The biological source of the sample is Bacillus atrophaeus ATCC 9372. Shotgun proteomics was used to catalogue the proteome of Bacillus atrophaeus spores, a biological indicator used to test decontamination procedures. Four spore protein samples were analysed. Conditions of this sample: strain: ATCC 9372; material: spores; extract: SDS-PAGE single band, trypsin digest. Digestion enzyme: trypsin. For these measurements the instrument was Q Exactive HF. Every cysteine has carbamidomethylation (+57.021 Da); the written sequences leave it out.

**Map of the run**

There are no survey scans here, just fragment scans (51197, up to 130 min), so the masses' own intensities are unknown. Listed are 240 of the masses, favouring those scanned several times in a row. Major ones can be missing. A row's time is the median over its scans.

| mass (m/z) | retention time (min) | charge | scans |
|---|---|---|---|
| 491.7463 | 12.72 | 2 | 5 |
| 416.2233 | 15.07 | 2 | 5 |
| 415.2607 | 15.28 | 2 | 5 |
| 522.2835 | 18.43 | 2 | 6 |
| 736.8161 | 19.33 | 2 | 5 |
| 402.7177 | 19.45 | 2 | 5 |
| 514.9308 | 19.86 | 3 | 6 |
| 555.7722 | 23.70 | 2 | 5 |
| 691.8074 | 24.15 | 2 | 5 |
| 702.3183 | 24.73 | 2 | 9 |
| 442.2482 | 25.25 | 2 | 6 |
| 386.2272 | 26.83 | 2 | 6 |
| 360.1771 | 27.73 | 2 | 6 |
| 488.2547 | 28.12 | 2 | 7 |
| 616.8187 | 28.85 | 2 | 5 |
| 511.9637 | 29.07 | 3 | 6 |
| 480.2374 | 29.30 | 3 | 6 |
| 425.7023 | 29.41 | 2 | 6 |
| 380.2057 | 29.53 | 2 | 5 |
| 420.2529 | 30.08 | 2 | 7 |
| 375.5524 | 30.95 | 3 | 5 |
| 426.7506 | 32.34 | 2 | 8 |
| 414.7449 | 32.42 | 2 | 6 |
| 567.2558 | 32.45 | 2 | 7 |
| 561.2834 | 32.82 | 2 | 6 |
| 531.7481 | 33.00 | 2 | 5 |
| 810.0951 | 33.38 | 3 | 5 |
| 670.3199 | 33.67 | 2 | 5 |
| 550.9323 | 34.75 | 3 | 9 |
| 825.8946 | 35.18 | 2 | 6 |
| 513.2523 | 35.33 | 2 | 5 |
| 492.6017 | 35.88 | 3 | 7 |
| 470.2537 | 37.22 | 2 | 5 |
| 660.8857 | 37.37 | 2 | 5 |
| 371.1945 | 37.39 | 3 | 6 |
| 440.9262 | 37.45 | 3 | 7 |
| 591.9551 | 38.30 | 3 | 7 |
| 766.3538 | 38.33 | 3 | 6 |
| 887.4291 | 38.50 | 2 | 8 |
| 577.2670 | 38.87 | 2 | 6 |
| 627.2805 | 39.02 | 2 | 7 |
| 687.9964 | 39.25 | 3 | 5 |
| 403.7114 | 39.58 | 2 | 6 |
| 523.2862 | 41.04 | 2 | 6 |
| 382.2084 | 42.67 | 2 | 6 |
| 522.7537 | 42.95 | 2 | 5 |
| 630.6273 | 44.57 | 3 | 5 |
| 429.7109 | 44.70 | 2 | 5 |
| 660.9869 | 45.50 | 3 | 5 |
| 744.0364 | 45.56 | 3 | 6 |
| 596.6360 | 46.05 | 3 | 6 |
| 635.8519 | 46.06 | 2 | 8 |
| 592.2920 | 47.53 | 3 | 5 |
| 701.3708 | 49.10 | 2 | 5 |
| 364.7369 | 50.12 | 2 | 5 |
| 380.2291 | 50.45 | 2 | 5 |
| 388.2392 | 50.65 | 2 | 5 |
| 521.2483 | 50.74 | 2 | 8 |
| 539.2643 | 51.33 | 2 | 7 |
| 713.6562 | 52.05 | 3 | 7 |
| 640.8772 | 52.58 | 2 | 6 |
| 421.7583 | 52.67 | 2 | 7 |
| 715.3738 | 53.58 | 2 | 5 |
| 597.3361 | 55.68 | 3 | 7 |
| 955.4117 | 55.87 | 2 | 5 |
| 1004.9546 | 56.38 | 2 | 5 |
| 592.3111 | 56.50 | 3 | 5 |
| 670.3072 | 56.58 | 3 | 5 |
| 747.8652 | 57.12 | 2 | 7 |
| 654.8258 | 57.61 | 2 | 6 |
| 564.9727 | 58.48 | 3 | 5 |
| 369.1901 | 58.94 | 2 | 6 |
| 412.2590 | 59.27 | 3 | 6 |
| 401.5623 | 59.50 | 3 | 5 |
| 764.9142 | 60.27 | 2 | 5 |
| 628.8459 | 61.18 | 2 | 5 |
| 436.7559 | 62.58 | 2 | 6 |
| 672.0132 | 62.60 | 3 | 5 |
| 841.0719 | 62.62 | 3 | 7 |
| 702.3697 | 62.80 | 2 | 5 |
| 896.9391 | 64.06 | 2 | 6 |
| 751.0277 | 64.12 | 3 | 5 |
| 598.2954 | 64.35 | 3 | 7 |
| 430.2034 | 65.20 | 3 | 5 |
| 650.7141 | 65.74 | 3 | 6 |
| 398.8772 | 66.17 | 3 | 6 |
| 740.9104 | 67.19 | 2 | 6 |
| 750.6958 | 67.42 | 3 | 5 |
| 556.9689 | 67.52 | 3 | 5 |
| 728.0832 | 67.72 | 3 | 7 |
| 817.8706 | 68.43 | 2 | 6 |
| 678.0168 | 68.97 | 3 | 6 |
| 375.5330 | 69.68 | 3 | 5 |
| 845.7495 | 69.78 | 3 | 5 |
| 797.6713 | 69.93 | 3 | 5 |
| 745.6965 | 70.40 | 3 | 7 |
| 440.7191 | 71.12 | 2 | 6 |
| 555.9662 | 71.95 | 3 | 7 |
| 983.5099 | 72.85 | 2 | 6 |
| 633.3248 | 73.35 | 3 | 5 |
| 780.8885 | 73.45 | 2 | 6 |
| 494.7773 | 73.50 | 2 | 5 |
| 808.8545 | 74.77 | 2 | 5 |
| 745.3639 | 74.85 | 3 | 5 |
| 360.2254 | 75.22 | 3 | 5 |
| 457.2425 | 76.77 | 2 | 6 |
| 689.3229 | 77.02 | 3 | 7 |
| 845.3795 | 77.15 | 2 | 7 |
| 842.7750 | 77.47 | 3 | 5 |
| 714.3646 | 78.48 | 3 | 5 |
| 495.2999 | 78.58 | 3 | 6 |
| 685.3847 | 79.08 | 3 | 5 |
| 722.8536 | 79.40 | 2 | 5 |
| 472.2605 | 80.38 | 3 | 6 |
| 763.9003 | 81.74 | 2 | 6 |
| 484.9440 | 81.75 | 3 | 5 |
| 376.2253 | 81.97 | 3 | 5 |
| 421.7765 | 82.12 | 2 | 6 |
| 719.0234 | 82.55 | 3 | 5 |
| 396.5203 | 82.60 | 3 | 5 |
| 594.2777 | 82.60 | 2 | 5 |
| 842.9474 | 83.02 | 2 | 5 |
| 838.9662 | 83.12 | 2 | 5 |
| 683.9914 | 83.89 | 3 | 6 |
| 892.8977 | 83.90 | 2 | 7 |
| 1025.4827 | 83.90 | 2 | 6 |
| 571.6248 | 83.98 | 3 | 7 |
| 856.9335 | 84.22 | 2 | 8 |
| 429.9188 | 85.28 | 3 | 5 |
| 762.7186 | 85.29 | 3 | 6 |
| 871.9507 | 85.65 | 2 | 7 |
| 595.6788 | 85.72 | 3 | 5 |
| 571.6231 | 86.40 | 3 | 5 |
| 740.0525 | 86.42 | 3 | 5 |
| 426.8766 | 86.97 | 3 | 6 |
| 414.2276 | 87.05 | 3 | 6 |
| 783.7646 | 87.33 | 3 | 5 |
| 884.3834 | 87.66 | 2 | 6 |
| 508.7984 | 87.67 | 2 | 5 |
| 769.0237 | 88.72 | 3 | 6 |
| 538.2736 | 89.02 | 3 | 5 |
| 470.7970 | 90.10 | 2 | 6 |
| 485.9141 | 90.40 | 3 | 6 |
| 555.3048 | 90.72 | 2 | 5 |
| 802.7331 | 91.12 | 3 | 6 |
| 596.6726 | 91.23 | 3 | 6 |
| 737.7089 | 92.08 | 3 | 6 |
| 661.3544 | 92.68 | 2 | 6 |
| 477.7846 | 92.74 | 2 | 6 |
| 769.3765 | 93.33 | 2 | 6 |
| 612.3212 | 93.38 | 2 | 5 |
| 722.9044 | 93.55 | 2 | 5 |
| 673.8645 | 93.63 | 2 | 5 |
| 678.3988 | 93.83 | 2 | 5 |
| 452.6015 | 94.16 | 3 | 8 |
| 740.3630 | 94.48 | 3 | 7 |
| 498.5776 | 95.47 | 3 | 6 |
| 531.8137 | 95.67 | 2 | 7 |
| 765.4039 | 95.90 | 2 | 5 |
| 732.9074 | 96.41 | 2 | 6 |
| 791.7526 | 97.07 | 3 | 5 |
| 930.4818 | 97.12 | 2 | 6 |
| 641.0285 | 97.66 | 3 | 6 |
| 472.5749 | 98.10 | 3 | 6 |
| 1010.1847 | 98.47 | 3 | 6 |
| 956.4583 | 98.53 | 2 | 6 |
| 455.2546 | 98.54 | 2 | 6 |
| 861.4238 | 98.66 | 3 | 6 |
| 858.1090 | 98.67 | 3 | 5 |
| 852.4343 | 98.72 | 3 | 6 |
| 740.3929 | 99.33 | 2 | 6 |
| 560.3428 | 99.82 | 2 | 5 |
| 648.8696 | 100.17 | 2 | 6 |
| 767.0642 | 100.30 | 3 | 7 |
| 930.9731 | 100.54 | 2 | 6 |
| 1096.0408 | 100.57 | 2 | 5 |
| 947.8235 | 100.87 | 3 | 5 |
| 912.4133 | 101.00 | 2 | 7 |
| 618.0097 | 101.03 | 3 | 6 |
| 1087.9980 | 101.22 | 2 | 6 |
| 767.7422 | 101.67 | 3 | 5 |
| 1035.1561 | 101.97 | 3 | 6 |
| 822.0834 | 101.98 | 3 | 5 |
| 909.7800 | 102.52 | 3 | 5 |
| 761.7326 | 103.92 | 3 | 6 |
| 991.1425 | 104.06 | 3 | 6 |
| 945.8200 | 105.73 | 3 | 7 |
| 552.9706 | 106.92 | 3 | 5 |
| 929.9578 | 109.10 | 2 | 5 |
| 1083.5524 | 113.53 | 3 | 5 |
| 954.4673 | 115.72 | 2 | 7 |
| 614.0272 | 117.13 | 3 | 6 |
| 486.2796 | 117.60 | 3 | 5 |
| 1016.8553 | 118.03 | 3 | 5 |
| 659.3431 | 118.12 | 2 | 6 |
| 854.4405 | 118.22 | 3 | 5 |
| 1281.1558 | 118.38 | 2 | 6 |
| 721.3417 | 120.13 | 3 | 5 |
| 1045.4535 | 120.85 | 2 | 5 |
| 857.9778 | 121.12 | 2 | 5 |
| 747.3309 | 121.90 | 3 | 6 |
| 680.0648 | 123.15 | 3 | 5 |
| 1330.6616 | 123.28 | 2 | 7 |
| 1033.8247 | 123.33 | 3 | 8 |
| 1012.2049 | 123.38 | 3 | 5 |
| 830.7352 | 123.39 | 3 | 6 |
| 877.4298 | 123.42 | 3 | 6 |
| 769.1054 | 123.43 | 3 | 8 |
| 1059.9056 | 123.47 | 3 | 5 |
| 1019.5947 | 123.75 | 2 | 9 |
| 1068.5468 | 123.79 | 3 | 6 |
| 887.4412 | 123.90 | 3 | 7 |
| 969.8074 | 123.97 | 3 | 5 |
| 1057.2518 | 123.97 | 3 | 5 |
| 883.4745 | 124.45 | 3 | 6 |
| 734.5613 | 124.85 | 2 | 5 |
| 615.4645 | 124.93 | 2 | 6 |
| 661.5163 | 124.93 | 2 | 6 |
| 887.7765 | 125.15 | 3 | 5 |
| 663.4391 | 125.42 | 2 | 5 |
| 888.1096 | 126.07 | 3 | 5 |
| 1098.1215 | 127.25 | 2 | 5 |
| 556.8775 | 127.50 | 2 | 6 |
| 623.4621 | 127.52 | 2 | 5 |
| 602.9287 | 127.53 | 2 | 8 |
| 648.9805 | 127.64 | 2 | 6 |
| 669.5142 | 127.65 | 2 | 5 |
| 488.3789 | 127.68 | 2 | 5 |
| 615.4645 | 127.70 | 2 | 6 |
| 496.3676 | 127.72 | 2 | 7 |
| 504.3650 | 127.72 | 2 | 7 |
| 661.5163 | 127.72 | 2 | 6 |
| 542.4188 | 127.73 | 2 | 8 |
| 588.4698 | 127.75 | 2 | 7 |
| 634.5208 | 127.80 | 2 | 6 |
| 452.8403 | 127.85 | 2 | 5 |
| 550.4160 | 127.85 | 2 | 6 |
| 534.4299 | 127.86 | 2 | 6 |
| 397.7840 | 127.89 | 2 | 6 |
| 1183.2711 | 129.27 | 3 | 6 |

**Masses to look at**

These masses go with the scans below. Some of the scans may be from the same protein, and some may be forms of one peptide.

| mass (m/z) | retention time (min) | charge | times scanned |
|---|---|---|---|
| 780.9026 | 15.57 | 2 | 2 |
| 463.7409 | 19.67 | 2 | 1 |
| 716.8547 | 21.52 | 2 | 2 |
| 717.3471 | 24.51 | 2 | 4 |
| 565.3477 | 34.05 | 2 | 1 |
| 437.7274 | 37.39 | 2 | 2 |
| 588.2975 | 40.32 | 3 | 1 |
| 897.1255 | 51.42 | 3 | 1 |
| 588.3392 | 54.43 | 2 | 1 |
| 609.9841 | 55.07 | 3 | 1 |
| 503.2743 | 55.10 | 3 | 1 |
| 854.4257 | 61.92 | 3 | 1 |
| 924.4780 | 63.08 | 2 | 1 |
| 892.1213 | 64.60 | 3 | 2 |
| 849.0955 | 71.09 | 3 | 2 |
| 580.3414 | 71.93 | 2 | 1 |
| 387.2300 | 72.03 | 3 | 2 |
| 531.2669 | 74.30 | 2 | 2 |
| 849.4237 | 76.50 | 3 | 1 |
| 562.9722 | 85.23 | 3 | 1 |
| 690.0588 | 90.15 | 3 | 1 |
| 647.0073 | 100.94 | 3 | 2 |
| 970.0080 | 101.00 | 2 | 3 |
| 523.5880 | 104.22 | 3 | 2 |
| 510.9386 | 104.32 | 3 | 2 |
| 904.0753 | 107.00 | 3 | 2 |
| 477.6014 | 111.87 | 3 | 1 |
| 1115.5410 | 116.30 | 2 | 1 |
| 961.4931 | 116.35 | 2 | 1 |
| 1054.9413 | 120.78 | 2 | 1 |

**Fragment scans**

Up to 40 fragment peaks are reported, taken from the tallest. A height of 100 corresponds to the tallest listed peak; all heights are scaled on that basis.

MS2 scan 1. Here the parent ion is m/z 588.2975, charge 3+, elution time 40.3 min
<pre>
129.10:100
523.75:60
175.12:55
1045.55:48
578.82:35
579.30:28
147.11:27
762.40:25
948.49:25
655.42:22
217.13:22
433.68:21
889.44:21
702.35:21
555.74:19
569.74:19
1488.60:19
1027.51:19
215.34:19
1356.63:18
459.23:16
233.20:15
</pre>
First choice: no peptide assigned

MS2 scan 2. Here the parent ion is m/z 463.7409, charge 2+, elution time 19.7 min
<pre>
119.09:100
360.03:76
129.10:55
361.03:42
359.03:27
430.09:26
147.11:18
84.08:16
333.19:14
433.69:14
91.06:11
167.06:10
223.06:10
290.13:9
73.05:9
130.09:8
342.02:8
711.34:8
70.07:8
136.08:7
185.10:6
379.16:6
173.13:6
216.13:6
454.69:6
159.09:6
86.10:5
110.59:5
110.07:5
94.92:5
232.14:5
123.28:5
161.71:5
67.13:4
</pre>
First choice: SKNTYWK - 90%
Source protein: Metal-dependent hydrolase (BATR1942_12750, A0ABN3ZE40)
Fragment ions:
K-17 immonium 84.08
y1-18 129.10
y1-17 130.09
Y immonium 136.08
y1 147.11
W immonium 159.09
b2 216.13
y2 333.19
y5 711.34

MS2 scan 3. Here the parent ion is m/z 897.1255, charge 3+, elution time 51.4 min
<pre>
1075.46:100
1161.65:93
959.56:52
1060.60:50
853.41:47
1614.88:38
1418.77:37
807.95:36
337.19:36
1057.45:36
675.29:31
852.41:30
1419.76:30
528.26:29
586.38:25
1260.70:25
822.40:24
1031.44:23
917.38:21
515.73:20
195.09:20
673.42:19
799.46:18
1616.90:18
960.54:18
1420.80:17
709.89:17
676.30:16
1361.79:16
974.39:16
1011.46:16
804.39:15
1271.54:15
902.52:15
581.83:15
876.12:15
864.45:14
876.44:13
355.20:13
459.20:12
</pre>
First choice: HGYAVM[+15.9949]QNGTPVGTVTTGTQSPTLKK - 99%
Source protein: Aminomethyltransferase (gcvT, A0ABN3ZFM5)
Fragment ions:
b2 195.09
b8^2 459.20
b5 528.26
y5 586.38
y6 673.42
b6 675.29
y14^2 709.89
y16-17^2 799.46
y16^2 807.95
y8 902.52
b8 917.38
y9 959.56
b9 974.39
b10-64 1011.46
b10-18 1057.45
y10 1060.60
b10 1075.46
y11 1161.65
y12 1260.70
y14 1418.77
y16 1614.88

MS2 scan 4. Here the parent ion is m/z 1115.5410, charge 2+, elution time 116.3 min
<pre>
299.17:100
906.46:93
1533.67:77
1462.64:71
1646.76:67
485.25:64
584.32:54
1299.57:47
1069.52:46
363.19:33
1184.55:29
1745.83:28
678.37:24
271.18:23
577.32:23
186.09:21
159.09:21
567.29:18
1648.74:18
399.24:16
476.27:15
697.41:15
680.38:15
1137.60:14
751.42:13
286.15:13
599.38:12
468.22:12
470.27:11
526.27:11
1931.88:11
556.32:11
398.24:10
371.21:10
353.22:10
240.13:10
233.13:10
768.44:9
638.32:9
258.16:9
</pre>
First choice: NALWVLAYDDYPMTTISEK - 99%
Source protein: Metal-dependent hydrolase (BATR1942_12750, A0ABN3ZE40)
Fragment ions:
W immonium 159.09
b2 186.09
int WV-28 258.16
a3 271.18
int WV 286.15
b3 299.17
y3 363.19
int ALW 371.21
int LWV 399.24
b4-17 468.22
int ALWV 470.27
y4 476.27
b4 485.25
a5 556.32
b5-17 567.29
y5 577.32
b5 584.32
y6 678.37
b6-17 680.38
b6 697.41
b7 768.44
y8 906.46
y9 1069.52
y10 1184.55
y11 1299.57
y12 1462.64
y13 1533.67
y14 1646.76
y15 1745.83

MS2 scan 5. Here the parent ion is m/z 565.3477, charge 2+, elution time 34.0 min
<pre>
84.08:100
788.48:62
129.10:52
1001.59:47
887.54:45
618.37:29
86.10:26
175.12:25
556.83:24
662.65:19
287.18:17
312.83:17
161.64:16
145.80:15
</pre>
First choice: KNVGLALMKR - 99%
Source protein: Aminomethyltransferase (gcvT, A0ABN3ZFM5)
Fragment ions:
K-17 immonium 84.08
L/I immonium 86.10
y1 175.12
prec-17^2 556.83
y5 618.37
y7 788.48
y8 887.54
y9 1001.59

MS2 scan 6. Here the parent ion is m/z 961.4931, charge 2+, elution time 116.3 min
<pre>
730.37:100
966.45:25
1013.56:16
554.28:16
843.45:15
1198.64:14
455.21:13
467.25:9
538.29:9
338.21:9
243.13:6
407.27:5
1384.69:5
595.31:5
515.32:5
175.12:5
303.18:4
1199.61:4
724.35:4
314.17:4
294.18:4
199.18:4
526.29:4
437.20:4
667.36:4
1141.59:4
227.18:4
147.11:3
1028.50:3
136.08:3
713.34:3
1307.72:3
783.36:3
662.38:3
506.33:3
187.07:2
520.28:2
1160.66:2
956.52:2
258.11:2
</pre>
First choice: [-17.0265]-QIIEAGEGQGLIPCGLGAR - 99%
Source protein: Aminomethyltransferase (gcvT, A0ABN3ZFM5)
Fragment ions:
y1 175.12
int GE 187.07
int II-28 199.18
int II 227.18
int IE 243.13
int EAG 258.11
y3 303.18
int IEA 314.17
b3 338.21
b4 467.25
b5-18 520.28
b5 538.29
b6 595.31
y7-17 713.34
b7 724.35
y7 730.37
y8 843.45
b10 966.45
y10 1013.56
y12 1198.64
y14 1384.69

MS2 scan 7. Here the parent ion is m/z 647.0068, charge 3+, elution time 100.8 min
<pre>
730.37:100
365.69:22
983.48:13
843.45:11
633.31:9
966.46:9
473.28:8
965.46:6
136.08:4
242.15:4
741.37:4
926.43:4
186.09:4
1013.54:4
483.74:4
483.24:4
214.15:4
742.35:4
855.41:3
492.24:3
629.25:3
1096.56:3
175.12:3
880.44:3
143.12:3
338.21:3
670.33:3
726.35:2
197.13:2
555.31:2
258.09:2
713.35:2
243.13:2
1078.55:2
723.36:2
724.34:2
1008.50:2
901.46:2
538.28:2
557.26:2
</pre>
Compared with scan 6, this peptide measures about 17.03 Da heavier. The peaks in common include that scan's y1, y7, y8 and y10. Shifted by that mass: that scan's b5 to 555.31, b7 to 741.37, b10 to 983.48.
First choice: QIIEAGEGQGLIPCGLGAR - 99%
Source protein: Aminomethyltransferase (gcvT, A0ABN3ZFM5)
Fragment ions:
y1 175.12
int GQ 186.09
a2 214.15
b2 242.15
int IE 243.13
int PC 258.09
b3-17 338.21
y7^2 365.69
y5 473.28
b5-17 538.28
b5 555.31
y6 633.31
y7-17 713.35
b7-18 723.36
b7-17 724.34
y7 730.37
b7 741.37
y8 843.45
b10-18 965.46
b10-17 966.46
b10 983.48
y10 1013.54
b11-18 1078.55
b11 1096.56

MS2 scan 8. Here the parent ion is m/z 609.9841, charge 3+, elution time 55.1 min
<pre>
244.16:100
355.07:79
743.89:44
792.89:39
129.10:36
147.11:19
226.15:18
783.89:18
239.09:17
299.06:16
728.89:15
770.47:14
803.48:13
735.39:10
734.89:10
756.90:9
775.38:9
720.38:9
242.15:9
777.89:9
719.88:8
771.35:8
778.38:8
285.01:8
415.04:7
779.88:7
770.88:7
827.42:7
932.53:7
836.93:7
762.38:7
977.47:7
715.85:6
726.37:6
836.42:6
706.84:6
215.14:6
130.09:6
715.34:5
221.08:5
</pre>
First choice: EIESDISFIRNYLTK - 35%
Fragment ions:
y1-18 129.10
y1-17 130.09
y1 147.11
a2 215.14
y12-18^2 719.88
y12-17^2 720.38
y12^2 728.89

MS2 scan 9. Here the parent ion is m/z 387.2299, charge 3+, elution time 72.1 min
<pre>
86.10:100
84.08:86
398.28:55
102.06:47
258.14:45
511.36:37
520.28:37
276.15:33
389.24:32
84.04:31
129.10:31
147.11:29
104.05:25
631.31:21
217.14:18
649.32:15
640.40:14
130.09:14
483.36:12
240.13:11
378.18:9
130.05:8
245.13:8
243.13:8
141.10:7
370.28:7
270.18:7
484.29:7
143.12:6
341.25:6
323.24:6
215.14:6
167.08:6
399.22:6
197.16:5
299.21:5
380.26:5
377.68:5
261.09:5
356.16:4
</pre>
First choice: KLVGLEMIEK - 99%
Source protein: Aminomethyltransferase (gcvT, A0ABN3ZFM5)
Fragment ions:
E-18 immonium 84.04
K-17 immonium 84.08
L/I immonium 86.10
E immonium 102.06
M immonium 104.05
y1-18 129.10
y1-17 130.09
y1 147.11
int LE-28 215.14
int MI-28 217.14
int LE 243.13
int MI 245.13
y2-18 258.14
int EM 261.09
int LVG 270.18
y2 276.15
b3-18 323.24
b3 341.25
a4 370.28
b4-18 380.26
y3 389.24
b4 398.28
int VGLE 399.22
a5 483.36
b5 511.36
y4 520.28
y5-18 631.31
b6 640.40
y5 649.32

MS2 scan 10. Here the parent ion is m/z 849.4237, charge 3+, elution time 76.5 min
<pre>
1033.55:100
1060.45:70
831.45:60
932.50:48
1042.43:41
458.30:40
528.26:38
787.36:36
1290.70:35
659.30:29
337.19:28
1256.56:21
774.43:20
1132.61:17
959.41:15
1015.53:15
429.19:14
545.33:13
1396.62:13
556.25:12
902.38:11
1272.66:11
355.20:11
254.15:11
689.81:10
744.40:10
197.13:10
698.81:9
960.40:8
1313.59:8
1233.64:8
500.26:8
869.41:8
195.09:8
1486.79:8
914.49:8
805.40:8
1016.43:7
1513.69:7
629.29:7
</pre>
First choice: HGYAVMQN[+0.9840]GTPVGTVTTGTQSPTLK - 98%
Source protein: Aminomethyltransferase (gcvT, A0ABN3ZFM5)
Fragment ions:
b2 195.09
int PV 197.13
int PVG 254.15
int GTPV 355.20
b4 429.19
y4 458.30
a5 500.26
b5 528.26
y5 545.33
b6 659.30
b14-18^2 698.81
y7 774.43
b7 787.36
y8 831.45
b8 902.38
y9-18 914.49
y9 932.50
b9 959.41
y10-18 1015.53
y10 1033.55
b10-18 1042.43
b10 1060.45
y11 1132.61
b12 1256.56
y13-18 1272.66
y13 1290.70
b13 1313.59
b14-18 1396.62
y15 1486.79
b15 1513.69

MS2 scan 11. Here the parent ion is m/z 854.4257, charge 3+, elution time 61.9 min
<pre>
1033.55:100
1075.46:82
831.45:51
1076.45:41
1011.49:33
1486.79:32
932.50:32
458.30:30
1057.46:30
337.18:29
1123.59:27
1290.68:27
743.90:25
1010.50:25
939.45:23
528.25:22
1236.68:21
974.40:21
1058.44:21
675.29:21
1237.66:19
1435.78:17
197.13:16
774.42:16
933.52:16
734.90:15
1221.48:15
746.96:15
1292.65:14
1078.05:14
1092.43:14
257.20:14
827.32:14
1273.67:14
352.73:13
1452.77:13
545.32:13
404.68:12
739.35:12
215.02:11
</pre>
Against scan 3, the neutral mass is about 128.10 Da lighter. The peaks in common include scan 3's b5, b6, b9 and b10. Shifted by that mass: scan 3's y5 to 458.30 (y4 here), y6 to 545.32 (y5 here), y8 to 774.42 (y7 here), y9 to 831.45 (y8 here), y10 to 932.50 (y9 here).
First choice: HGYAVM[+15.9949]QNGTPVGTVTTGTQSPTLK - 90%
Source protein: Aminomethyltransferase (gcvT, A0ABN3ZFM5)
Fragment ions:
int PV 197.13
y4 458.30
b5 528.25
y5 545.32
b6 675.29
y15-18^2 734.90
b7-64 739.35
y15^2 743.90
y7 774.42
y8 831.45
y9 932.50
b9 974.40
y10 1033.55
b10-18 1057.46
b10-17 1058.44
b10 1075.46
y13-17 1273.67
y13 1290.68
y15 1486.79

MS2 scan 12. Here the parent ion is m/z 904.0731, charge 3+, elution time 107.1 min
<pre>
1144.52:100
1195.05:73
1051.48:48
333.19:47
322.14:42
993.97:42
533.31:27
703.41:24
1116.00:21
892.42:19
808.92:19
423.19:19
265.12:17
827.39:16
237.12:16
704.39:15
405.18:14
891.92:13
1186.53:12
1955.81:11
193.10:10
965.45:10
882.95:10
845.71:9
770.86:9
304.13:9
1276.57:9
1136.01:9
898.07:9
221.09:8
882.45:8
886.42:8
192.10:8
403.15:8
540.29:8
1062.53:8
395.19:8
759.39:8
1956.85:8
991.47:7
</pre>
First choice: TGYTGEDGFELYCRNEDAVSLWK - 99%
Source protein: Aminomethyltransferase (gcvT, A0ABN3ZFM5)
Fragment ions:
int GY-28 193.10
int GY 221.09
int YT-28 237.12
int YT 265.12
b3-18 304.13
b3 322.14
y2 333.19
a4 395.19
int TGED 403.15
b4-18 405.18
b4 423.19
y4 533.31
y6 703.41
y12^2 770.86
y13^2 827.39
y14^2 891.92
y14^2 isotope 892.42
prec-18^3 898.07
y15^2 965.45
y16^2 993.97
y17^2 1051.48
y18^2 1116.00
y19-17^2 1136.01
y19^2 1144.52
y20-17^2 1186.53
y20^2 1195.05
y21^2 1276.57

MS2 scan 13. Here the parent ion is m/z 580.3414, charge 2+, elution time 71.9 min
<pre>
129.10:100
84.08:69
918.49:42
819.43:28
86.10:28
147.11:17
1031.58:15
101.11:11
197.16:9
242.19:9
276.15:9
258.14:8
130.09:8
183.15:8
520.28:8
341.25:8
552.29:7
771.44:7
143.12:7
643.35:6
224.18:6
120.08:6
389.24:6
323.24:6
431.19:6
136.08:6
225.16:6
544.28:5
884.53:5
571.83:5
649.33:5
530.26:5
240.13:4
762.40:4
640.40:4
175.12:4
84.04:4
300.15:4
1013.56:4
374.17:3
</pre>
The same neutral mass as scan 9, in a different charge state and at about the same time. Recurring here: scan 9's b3, b6, y1, y2, y3, y4 and y5.
First choice: KLVGLEMIEK - 99%
Source protein: Aminomethyltransferase (gcvT, A0ABN3ZFM5)
Fragment ions:
E-18 immonium 84.04
K-17 immonium 84.08
L/I immonium 86.10
a1 101.11
y1-18 129.10
y1-17 130.09
y1 147.11
b2-18 224.18
b2-17 225.16
b2 242.19
y2-18 258.14
y2 276.15
int GLE 300.15
b3-18 323.24
b3 341.25
int LEM 374.17
y3 389.24
int GLEM 431.19
y4 520.28
prec-17^2 571.83
b6 640.40
y5 649.33
y6 762.40
b7 771.44
y7 819.43
b8 884.53
y8 918.49
b9 1013.56
y9 1031.58

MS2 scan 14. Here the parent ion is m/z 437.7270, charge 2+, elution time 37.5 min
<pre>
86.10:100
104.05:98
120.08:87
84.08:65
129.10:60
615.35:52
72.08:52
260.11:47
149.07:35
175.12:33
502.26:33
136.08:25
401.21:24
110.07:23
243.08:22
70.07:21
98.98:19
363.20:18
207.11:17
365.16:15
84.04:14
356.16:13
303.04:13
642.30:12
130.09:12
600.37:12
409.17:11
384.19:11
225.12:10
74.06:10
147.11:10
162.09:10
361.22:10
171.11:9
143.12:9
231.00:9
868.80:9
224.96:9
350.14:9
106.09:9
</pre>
First choice: MQITPER - 99%
Source protein: Pyrrolidone-carboxylate peptidase (pcp, A0ABM5M421)
Fragment ions:
P immonium 70.07
T immonium 74.06
E-18 immonium 84.04
L/I immonium 86.10
M immonium 104.05
y1 175.12
b2-17 243.08
b2 260.11
b3-17 356.16
y6-18^2 363.20
y3-17 384.19
y3 401.21
y4 502.26
y5 615.35

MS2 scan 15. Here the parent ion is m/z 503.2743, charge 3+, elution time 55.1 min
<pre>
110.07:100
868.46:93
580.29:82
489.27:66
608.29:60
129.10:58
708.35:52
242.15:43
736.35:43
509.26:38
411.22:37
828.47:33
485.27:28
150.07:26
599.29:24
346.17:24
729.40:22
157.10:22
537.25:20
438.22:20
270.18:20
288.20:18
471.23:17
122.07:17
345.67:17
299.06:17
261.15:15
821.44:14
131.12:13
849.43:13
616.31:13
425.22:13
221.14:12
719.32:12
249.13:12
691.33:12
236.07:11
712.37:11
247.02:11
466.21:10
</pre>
First choice: IAAVTAAKYDTDIR - 60% or TDKGKEVIQTFNK - 5%
Source protein: Pyrrolidone-carboxylate peptidase (pcp, A0ABM5M421), if the peptide is right
Fragment ions (first sequence):
y2 288.20

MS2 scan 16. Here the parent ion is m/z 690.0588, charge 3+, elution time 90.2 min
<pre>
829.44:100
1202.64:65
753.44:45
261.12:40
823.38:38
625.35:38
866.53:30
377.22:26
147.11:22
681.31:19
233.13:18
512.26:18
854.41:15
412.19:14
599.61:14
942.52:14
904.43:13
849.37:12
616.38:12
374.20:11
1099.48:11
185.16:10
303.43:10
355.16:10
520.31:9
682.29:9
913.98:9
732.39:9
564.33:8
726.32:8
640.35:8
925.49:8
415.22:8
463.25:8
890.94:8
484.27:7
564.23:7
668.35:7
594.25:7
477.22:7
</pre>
First choice: IKGGFIHIPYIPEQTLNK - 90%
Source protein: Pyrrolidone-carboxylate peptidase (pcp, A0ABM5M421)
Fragment ions:
y1 147.11
int PY-28 233.13
int PY 261.12
int PEQ 355.16
int IPY 374.20
b7^2 377.22
y7^2 415.22
y8-17^2 463.25
b6 616.38
y6 732.39
b7 753.44
y7 829.44
b8 866.53
y16^2 913.98
y8-17 925.49
y8 942.52
y10 1202.64

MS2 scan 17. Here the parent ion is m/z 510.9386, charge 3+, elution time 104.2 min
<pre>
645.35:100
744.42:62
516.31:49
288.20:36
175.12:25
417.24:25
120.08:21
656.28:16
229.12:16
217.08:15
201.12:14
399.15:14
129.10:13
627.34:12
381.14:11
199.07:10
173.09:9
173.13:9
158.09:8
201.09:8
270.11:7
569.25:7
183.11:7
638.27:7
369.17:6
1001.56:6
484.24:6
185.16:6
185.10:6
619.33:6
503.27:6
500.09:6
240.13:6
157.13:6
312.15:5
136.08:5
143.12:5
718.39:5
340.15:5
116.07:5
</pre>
First choice: EASEIGSIVEVEIR - 99%
Source protein: Aminomethyltransferase (gcvT, A0ABN3ZFM5)
Fragment ions:
y1-17 158.09
a2 173.09
int SI-28 173.13
y1 175.12
int SI-18 183.11
int SE-18 199.07
b2 201.09
int SI 201.12
int SE 217.08
int VE 229.12
b3-18 270.11
y2 288.20
b4-18 399.15
y3 417.24
y4 516.31
b6-18 569.25
y5-18 627.34
y5 645.35
b7-18 656.28
y6 744.42
y9 1001.56

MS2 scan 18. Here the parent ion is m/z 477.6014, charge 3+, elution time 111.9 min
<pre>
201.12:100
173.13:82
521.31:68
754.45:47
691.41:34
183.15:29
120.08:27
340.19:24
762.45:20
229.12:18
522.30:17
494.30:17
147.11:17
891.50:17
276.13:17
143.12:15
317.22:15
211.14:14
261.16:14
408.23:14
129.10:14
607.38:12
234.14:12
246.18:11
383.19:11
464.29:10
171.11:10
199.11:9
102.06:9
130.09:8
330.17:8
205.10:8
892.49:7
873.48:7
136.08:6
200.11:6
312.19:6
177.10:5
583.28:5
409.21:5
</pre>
First choice: DITPIEAGIGFAVK - 99%
Source protein: Aminomethyltransferase (gcvT, A0ABN3ZFM5)
Fragment ions:
E immonium 102.06
F immonium 120.08
y1-18 129.10
y1-17 130.09
int GI-28 143.12
y1 147.11
int GI 171.11
int GF-28 177.10
int PI-28 183.15
int TP 199.11
a2 201.12
int GF 205.10
int PI 211.14
b2 229.12
y2 246.18
y5^2 261.16
int GFA 276.13
int ITP 312.19
y3 317.22
b3 330.17
int PIE 340.19
b4-18 409.21
y4 464.29
y5 521.31
y7 691.41
y8 762.45
y9-18 873.48
y9 891.50

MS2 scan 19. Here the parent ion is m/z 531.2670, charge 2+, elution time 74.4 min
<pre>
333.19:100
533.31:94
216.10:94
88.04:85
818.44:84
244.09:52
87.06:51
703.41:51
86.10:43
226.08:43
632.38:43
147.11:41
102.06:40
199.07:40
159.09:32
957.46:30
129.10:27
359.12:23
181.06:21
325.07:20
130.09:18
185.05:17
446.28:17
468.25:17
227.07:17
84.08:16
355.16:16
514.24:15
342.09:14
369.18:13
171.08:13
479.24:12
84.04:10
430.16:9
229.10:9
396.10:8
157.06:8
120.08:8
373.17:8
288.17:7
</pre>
Compared with scan 12, this peptide measures about 1648.68 Da lighter. Recurring here: scan 12's y2, y4 and y6.
First choice: NEDAVSLWK - 99%
Source protein: Aminomethyltransferase (gcvT, A0ABN3ZFM5)
Fragment ions:
E-18 immonium 84.04
K-17 immonium 84.08
L/I immonium 86.10
a1 87.06
D immonium 88.04
E immonium 102.06
y1-18 129.10
y1-17 130.09
y1 147.11
W immonium 159.09
a2 216.10
b2-18 226.08
b2-17 227.07
b2 244.09
y2 333.19
b3-17 342.09
b3 359.12
int DAVS 373.17
b4 430.16
y3 446.28
y4 533.31
y5 632.38
y6 703.41
y7 818.44

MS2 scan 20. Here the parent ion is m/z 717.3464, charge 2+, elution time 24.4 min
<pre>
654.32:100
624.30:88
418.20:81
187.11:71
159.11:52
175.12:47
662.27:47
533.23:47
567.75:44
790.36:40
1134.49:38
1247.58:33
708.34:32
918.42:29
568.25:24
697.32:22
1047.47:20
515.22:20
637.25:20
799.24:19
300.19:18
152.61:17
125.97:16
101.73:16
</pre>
First choice: SVLSEQKEN[+0.9840]GADR - 99%
Source protein: Aminomethyltransferase (gcvT, A0ABN3ZFM5)
Fragment ions:
a2 159.11
y1 175.12
b2 187.11
b3 300.19
y4 418.20
y5-18 515.22
y5 533.23
y10^2 567.75
y11^2 624.30
y6 662.27
prec-18^2 708.34
y7 790.36
y8 918.42
y9 1047.47
y10 1134.49
y11 1247.58

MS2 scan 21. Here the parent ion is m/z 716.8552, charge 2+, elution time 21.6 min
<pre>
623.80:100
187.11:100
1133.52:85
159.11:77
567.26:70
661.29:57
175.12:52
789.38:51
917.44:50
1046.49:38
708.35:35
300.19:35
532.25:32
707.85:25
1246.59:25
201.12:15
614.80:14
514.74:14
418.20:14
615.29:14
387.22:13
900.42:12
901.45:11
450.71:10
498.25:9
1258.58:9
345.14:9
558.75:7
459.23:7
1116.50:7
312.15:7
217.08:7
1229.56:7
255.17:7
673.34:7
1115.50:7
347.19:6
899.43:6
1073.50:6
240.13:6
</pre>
Compared with scan 20, this peptide measures about 0.98 Da lighter. Recurring here: that scan's b2, b3, y1 and y4. Moved by the same mass: that scan's y5 to 532.25, y6 to 661.29, y7 to 789.38, y8 to 917.44, y9 to 1046.49.
First choice: SVLSEQKENGADR - 99%
Source protein: Aminomethyltransferase (gcvT, A0ABN3ZFM5)
Fragment ions:
a2 159.11
y1 175.12
b2 187.11
int LS 201.12
int SE 217.08
b3 300.19
int SEQ 345.14
b4 387.22
y4 418.20
y8-17^2 450.71
y8^2 459.23
b5-18 498.25
y9-18^2 514.74
y5 532.25
y10-17^2 558.75
y10^2 567.26
y11-18^2 614.80
y11-17^2 615.29
y11^2 623.80
y6 661.29
y12^2 673.34
prec-18^2 707.85
prec-17^2 708.35
y7 789.38
y8-18 899.43
y8-17 900.42
y8 917.44
y9 1046.49
y10-18 1115.50
y10-17 1116.50
y10 1133.52
y11-17 1229.56
y11 1246.59
b12 1258.58

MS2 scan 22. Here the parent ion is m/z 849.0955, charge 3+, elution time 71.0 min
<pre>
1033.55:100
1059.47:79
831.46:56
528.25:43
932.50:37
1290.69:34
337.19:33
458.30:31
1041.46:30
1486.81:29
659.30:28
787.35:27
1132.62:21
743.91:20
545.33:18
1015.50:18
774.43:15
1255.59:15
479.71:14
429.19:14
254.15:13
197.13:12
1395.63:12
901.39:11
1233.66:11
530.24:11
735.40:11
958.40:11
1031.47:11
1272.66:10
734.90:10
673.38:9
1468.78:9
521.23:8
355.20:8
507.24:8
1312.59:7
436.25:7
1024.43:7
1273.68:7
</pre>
Compared with scan 10, the neutral mass is about 0.98 Da lighter. Shared peaks include that scan's y5, y7, y8, y9, y10, y11, y13 and y15. Shifted by that mass: that scan's b8 to 901.39, b9 to 958.40, b10 to 1059.47, b12 to 1255.59, b13 to 1312.59.
First choice: HGYAVMQNGTPVGTVTTGTQSPTLK - 99%
Source protein: Aminomethyltransferase (gcvT, A0ABN3ZFM5)
Fragment ions:
int PV 197.13
int PVG 254.15
int GTPV 355.20
b4 429.19
y4 458.30
b9^2 479.71
b10-18^2 521.23
b5 528.25
b10^2 530.24
y5 545.33
b6 659.30
y6 673.38
y15-18^2 734.90
y15-17^2 735.40
y15^2 743.91
y7 774.43
b7 787.35
y8 831.46
b8 901.39
y9 932.50
b9 958.40
a10 1031.47
y10 1033.55
b10-18 1041.46
b10 1059.47
y11 1132.62
y12 1233.66
b12 1255.59
y13-18 1272.66
y13 1290.69
b13 1312.59
b14-18 1395.63
y15-18 1468.78
y15 1486.81

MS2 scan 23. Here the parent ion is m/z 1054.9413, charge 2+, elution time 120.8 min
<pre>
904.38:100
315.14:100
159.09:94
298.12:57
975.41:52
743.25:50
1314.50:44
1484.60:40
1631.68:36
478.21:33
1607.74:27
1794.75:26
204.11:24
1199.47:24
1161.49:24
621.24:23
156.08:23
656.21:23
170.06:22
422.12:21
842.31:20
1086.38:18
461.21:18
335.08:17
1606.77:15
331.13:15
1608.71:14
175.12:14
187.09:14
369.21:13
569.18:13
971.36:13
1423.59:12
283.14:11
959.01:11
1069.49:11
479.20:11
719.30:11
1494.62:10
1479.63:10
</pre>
First choice: no reliable match

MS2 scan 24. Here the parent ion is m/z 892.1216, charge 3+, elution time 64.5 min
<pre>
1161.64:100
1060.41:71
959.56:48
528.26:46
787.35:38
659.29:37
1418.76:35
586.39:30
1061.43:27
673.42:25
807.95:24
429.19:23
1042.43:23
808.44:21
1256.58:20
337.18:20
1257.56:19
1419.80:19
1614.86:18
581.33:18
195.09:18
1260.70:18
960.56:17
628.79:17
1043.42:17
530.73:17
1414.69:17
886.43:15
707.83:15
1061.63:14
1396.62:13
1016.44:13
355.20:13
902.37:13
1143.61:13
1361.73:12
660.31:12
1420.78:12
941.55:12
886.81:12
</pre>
Against scan 10, the neutral mass is about 128.09 Da heavier. Shared peaks include scan 10's b2, b4, b5, b6, b7, b8 and b12. Moved by the same mass: that scan's y4 to 586.39 (y5 here), y5 to 673.42 (y6 here), y8 to 959.56 (y9 here), y10 to 1161.64 (y11 here), y11 to 1260.70 (y12 here).
First choice: HGYAVMQN[+0.9840]GTPVGTVTTGTQSPTLKK - 95%
Source protein: Aminomethyltransferase (gcvT, A0ABN3ZFM5)
Fragment ions:
b2 195.09
int GTPV 355.20
b4 429.19
b5 528.26
b10^2 530.73
y11^2 581.33
y5 586.39
b12^2 628.79
b6 659.29
y6 673.42
b14^2 707.83
b7 787.35
y16^2 807.95
prec-17^3 886.43
b8 902.37
y9-18 941.55
y9 959.56
b10-18 1042.43
b10-17 1043.42
y11-18 1143.61
y11 1161.64
b12 1256.58
y12 1260.70
y13 1361.73
b14-18 1396.62
y14 1418.76

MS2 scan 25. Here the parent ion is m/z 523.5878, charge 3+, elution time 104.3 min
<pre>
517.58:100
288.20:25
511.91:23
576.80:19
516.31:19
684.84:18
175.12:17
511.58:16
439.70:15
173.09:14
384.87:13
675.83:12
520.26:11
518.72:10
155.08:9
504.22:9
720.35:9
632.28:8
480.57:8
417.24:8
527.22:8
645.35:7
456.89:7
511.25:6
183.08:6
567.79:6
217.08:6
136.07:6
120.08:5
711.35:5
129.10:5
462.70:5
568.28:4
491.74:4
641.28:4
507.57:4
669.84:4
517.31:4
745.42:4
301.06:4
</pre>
Relative to scan 17, the neutral mass is about 37.95 Da heavier. Recurring here: that scan's y1, y2, y3 and y4.
First choice: EASEIGSIVEVEIR with a calcium ion in place of two protons (+37.947 Da) (unlocalised) - 90%
Source protein: Aminomethyltransferase (gcvT, A0ABN3ZFM5)
Fragment ions:
a2 173.09
y1 175.12
b2-18 183.08
int SE 217.08
y2 288.20
y3 417.24
y12^3 456.89
y13^3 480.57
y8^2 491.74
y9-18^2 511.25
y4 516.31
prec-18^3 517.58
y9^2 520.26
y10-18^2 567.79
y10-17^2 568.28
y10^2 576.80
y12-18^2 675.83
y12^2 684.84
y13-18^2 711.35
y13^2 720.35

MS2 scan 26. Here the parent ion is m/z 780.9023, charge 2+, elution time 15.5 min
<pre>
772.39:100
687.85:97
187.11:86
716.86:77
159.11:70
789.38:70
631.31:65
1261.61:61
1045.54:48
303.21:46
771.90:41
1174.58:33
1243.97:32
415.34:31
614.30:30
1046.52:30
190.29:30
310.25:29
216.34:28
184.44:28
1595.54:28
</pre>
Compared with scan 21, this peptide measures about 128.09 Da heavier. Shared peaks include scan 21's b2. Moved by the same mass: that scan's y1 to 303.21 (y2 here), y6 to 789.38 (y7 here), y8 to 1045.54 (y9 here), y9 to 1174.58 (y10 here), y10 to 1261.61 (y11 here).
First choice: SVLSEQKENGADRK - 90%
Source protein: Aminomethyltransferase (gcvT, A0ABN3ZFM5)
Fragment ions:
a2 159.11
b2 187.11
y2 303.21
y11^2 631.31
y12^2 687.85
prec-18^2 771.90
prec-17^2 772.39
y7 789.38
y9 1045.54
y10 1174.58
y11 1261.61

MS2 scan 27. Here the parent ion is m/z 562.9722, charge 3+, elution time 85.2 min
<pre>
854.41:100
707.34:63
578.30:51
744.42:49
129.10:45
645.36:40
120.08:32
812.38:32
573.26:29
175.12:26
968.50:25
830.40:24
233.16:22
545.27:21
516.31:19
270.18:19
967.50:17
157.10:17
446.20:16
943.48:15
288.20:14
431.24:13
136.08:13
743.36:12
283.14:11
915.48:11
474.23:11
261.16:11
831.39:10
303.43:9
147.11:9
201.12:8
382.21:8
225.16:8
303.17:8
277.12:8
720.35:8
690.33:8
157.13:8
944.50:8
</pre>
Relative to scan 17, the neutral mass is about 156.10 Da heavier. Recurring here: that scan's y1, y2, y4, y5 and y6.
First choice: REASEIGSIVEVEIR - 99%
Source protein: Aminomethyltransferase (gcvT, A0ABN3ZFM5)
Fragment ions:
y1 175.12
y2 288.20
y4 516.31
b5 573.26
y5 645.36
b7 743.36
y6 744.42
b8-18 812.38
b8 830.40
b9 943.48

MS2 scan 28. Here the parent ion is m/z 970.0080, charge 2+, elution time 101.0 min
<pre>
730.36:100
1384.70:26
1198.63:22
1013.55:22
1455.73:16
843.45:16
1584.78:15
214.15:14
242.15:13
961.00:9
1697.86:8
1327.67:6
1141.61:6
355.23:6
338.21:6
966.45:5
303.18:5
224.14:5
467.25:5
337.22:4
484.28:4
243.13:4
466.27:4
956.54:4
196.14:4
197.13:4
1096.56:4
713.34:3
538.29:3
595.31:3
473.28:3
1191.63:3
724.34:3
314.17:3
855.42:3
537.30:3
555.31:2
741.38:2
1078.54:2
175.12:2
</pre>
The same neutral mass as scan 7, in a different charge state and at about the same time. The peaks in common include that scan's b5, b7, b11, y1, y5, y7, y8 and y10.
First choice: QIIEAGEGQGLIPCGLGAR - 99%
Source protein: Aminomethyltransferase (gcvT, A0ABN3ZFM5)
Fragment ions:
y1 175.12
a2 214.15
b2-18 224.14
b2 242.15
int IE 243.13
y3 303.18
int IEA 314.17
b3-18 337.22
b3-17 338.21
b3 355.23
b4-18 466.27
b4-17 467.25
y5 473.28
b4 484.28
b5-18 537.30
b5-17 538.29
b5 555.31
b6-17 595.31
y7-17 713.34
y7 730.36
b7 741.38
y8 843.45
y9 956.54
prec-18^2 961.00
b10-17 966.45
y10 1013.55
b11-18 1078.54
b11 1096.56
y11 1141.61
b12-18 1191.63
y12 1198.63
y13 1327.67
y14 1384.70
y15 1455.73
y16 1584.78
y17 1697.86

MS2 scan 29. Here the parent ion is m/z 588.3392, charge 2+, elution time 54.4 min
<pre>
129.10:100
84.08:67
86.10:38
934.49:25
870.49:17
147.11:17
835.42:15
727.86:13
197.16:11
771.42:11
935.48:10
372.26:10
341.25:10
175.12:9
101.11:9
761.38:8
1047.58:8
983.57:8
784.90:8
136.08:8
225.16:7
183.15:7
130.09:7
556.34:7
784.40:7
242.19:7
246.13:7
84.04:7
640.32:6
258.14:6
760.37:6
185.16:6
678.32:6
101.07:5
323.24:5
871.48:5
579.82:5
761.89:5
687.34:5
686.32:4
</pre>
Relative to scan 13, the neutral mass is about 16.00 Da heavier. Recurring here: scan 13's b2, b3 and y1. Moved by the same mass: that scan's y7 to 835.42, y8 to 934.49, y9 to 1047.58.
First choice: KLVGLEM[+15.9949]IEK - 90%
Source protein: Aminomethyltransferase (gcvT, A0ABN3ZFM5)
Fragment ions:
E-18 immonium 84.04
K-17 immonium 84.08
L/I immonium 86.10
a1 101.11
y1-18 129.10
y1-17 130.09
y1 147.11
b2-17 225.16
b2 242.19
y2-18 258.14
b3-18 323.24
b3 341.25
prec-64^2 556.34
y6-17 761.38
y7-64 771.42
y7 835.42
y8-64 870.49
y8 934.49
y9 1047.58

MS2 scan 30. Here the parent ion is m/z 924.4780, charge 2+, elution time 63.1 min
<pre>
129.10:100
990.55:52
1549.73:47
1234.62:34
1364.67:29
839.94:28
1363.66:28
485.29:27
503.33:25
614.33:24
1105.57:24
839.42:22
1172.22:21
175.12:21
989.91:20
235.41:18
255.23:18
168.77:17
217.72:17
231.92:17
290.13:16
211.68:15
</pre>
First choice: AVKWEEDGTITDSLKR - 99%
Source protein: Metal-dependent hydrolase (BATR1942_12750, A0ABN3ZE40)
Fragment ions:
y1 175.12
b4 485.29
y4 503.33
b5 614.33
y14^2 839.42
y9 990.55
y10 1105.57
y11 1234.62
y12 1363.66
y12 isotope 1364.67
y13 1549.73

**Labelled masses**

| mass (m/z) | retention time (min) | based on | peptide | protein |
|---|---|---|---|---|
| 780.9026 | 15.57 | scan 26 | SVLSEQKENGADRK | gcvT |
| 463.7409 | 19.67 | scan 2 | SKNTYWK | Metal-dependent hydrolase (A0ABN3ZE40) |
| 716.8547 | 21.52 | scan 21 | SVLSEQKENGADR | gcvT |
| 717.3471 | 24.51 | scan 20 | SVLSEQKEN[+0.9840]GADR | gcvT |
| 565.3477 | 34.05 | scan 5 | KNVGLALMKR | gcvT |
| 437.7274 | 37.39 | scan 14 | MQITPER | pcp |
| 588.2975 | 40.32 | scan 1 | unknown | - |
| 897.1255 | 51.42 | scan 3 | HGYAVM[+15.9949]QNGTPVGTVTTGTQSPTLKK | gcvT |
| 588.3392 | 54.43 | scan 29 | KLVGLEM[+15.9949]IEK | gcvT |
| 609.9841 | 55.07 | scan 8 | EIESDISFIRNYLTK (only a guess) | - |
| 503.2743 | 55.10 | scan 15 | IAAVTAAKYDTDIR (uncertain) | pcp, if the peptide is right |
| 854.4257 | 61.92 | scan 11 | HGYAVM[+15.9949]QNGTPVGTVTTGTQSPTLK | gcvT |
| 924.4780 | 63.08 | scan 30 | AVKWEEDGTITDSLKR | Metal-dependent hydrolase (A0ABN3ZE40) |
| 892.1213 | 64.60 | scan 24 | HGYAVMQN[+0.9840]GTPVGTVTTGTQSPTLKK | gcvT |
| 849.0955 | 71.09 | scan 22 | HGYAVMQNGTPVGTVTTGTQSPTLK | gcvT |
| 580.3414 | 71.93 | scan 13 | KLVGLEMIEK | gcvT |
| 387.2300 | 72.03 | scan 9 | KLVGLEMIEK | gcvT |
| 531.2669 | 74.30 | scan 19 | NEDAVSLWK | gcvT |
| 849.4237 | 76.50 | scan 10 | HGYAVMQN[+0.9840]GTPVGTVTTGTQSPTLK | gcvT |
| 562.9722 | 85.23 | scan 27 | REASEIGSIVEVEIR | gcvT |
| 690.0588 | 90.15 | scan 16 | IKGGFIHIPYIPEQTLNK | pcp |
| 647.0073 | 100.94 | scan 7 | QIIEAGEGQGLIPCGLGAR | gcvT |
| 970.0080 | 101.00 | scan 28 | QIIEAGEGQGLIPCGLGAR | gcvT |
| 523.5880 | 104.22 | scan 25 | EASEIGSIVEVEIR with a calcium ion in place of two protons (+37.947 Da) (unlocalised) | gcvT |
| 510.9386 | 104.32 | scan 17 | EASEIGSIVEVEIR | gcvT |
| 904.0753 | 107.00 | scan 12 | TGYTGEDGFELYCRNEDAVSLWK | gcvT |
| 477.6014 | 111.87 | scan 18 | DITPIEAGIGFAVK | gcvT |
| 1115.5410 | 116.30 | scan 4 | NALWVLAYDDYPMTTISEK | Metal-dependent hydrolase (A0ABN3ZE40) |
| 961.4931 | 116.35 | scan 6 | [-17.0265]-QIIEAGEGQGLIPCGLGAR | gcvT |
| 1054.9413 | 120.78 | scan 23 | unknown | - |

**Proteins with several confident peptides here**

- Scans 2, 4 and 30: 3 peptides of Metal-dependent hydrolase (BATR1942_12750, A0ABN3ZE40). These scans cover residues 154-160, 221-239 and 263-278 of its 281 residues.
- Scans 3, 5, 6, 7, 9, 10, 11, 12, 13, 17, 18, 19, 20, 21, 22, 24, 25, 26, 27, 28 and 29: 12 peptides of Aminomethyltransferase (gcvT, A0ABN3ZFM5). These scans cover residues 187-228, 247-260, 271-293 and 298-346 of its 364 residues.
- Scans 14 and 16: 2 peptides of Pyrrolidone-carboxylate peptidase (pcp, A0ABM5M421). These scans cover residues 76-82 and 162-179 of its 215 residues. Scan 15 may belong here too.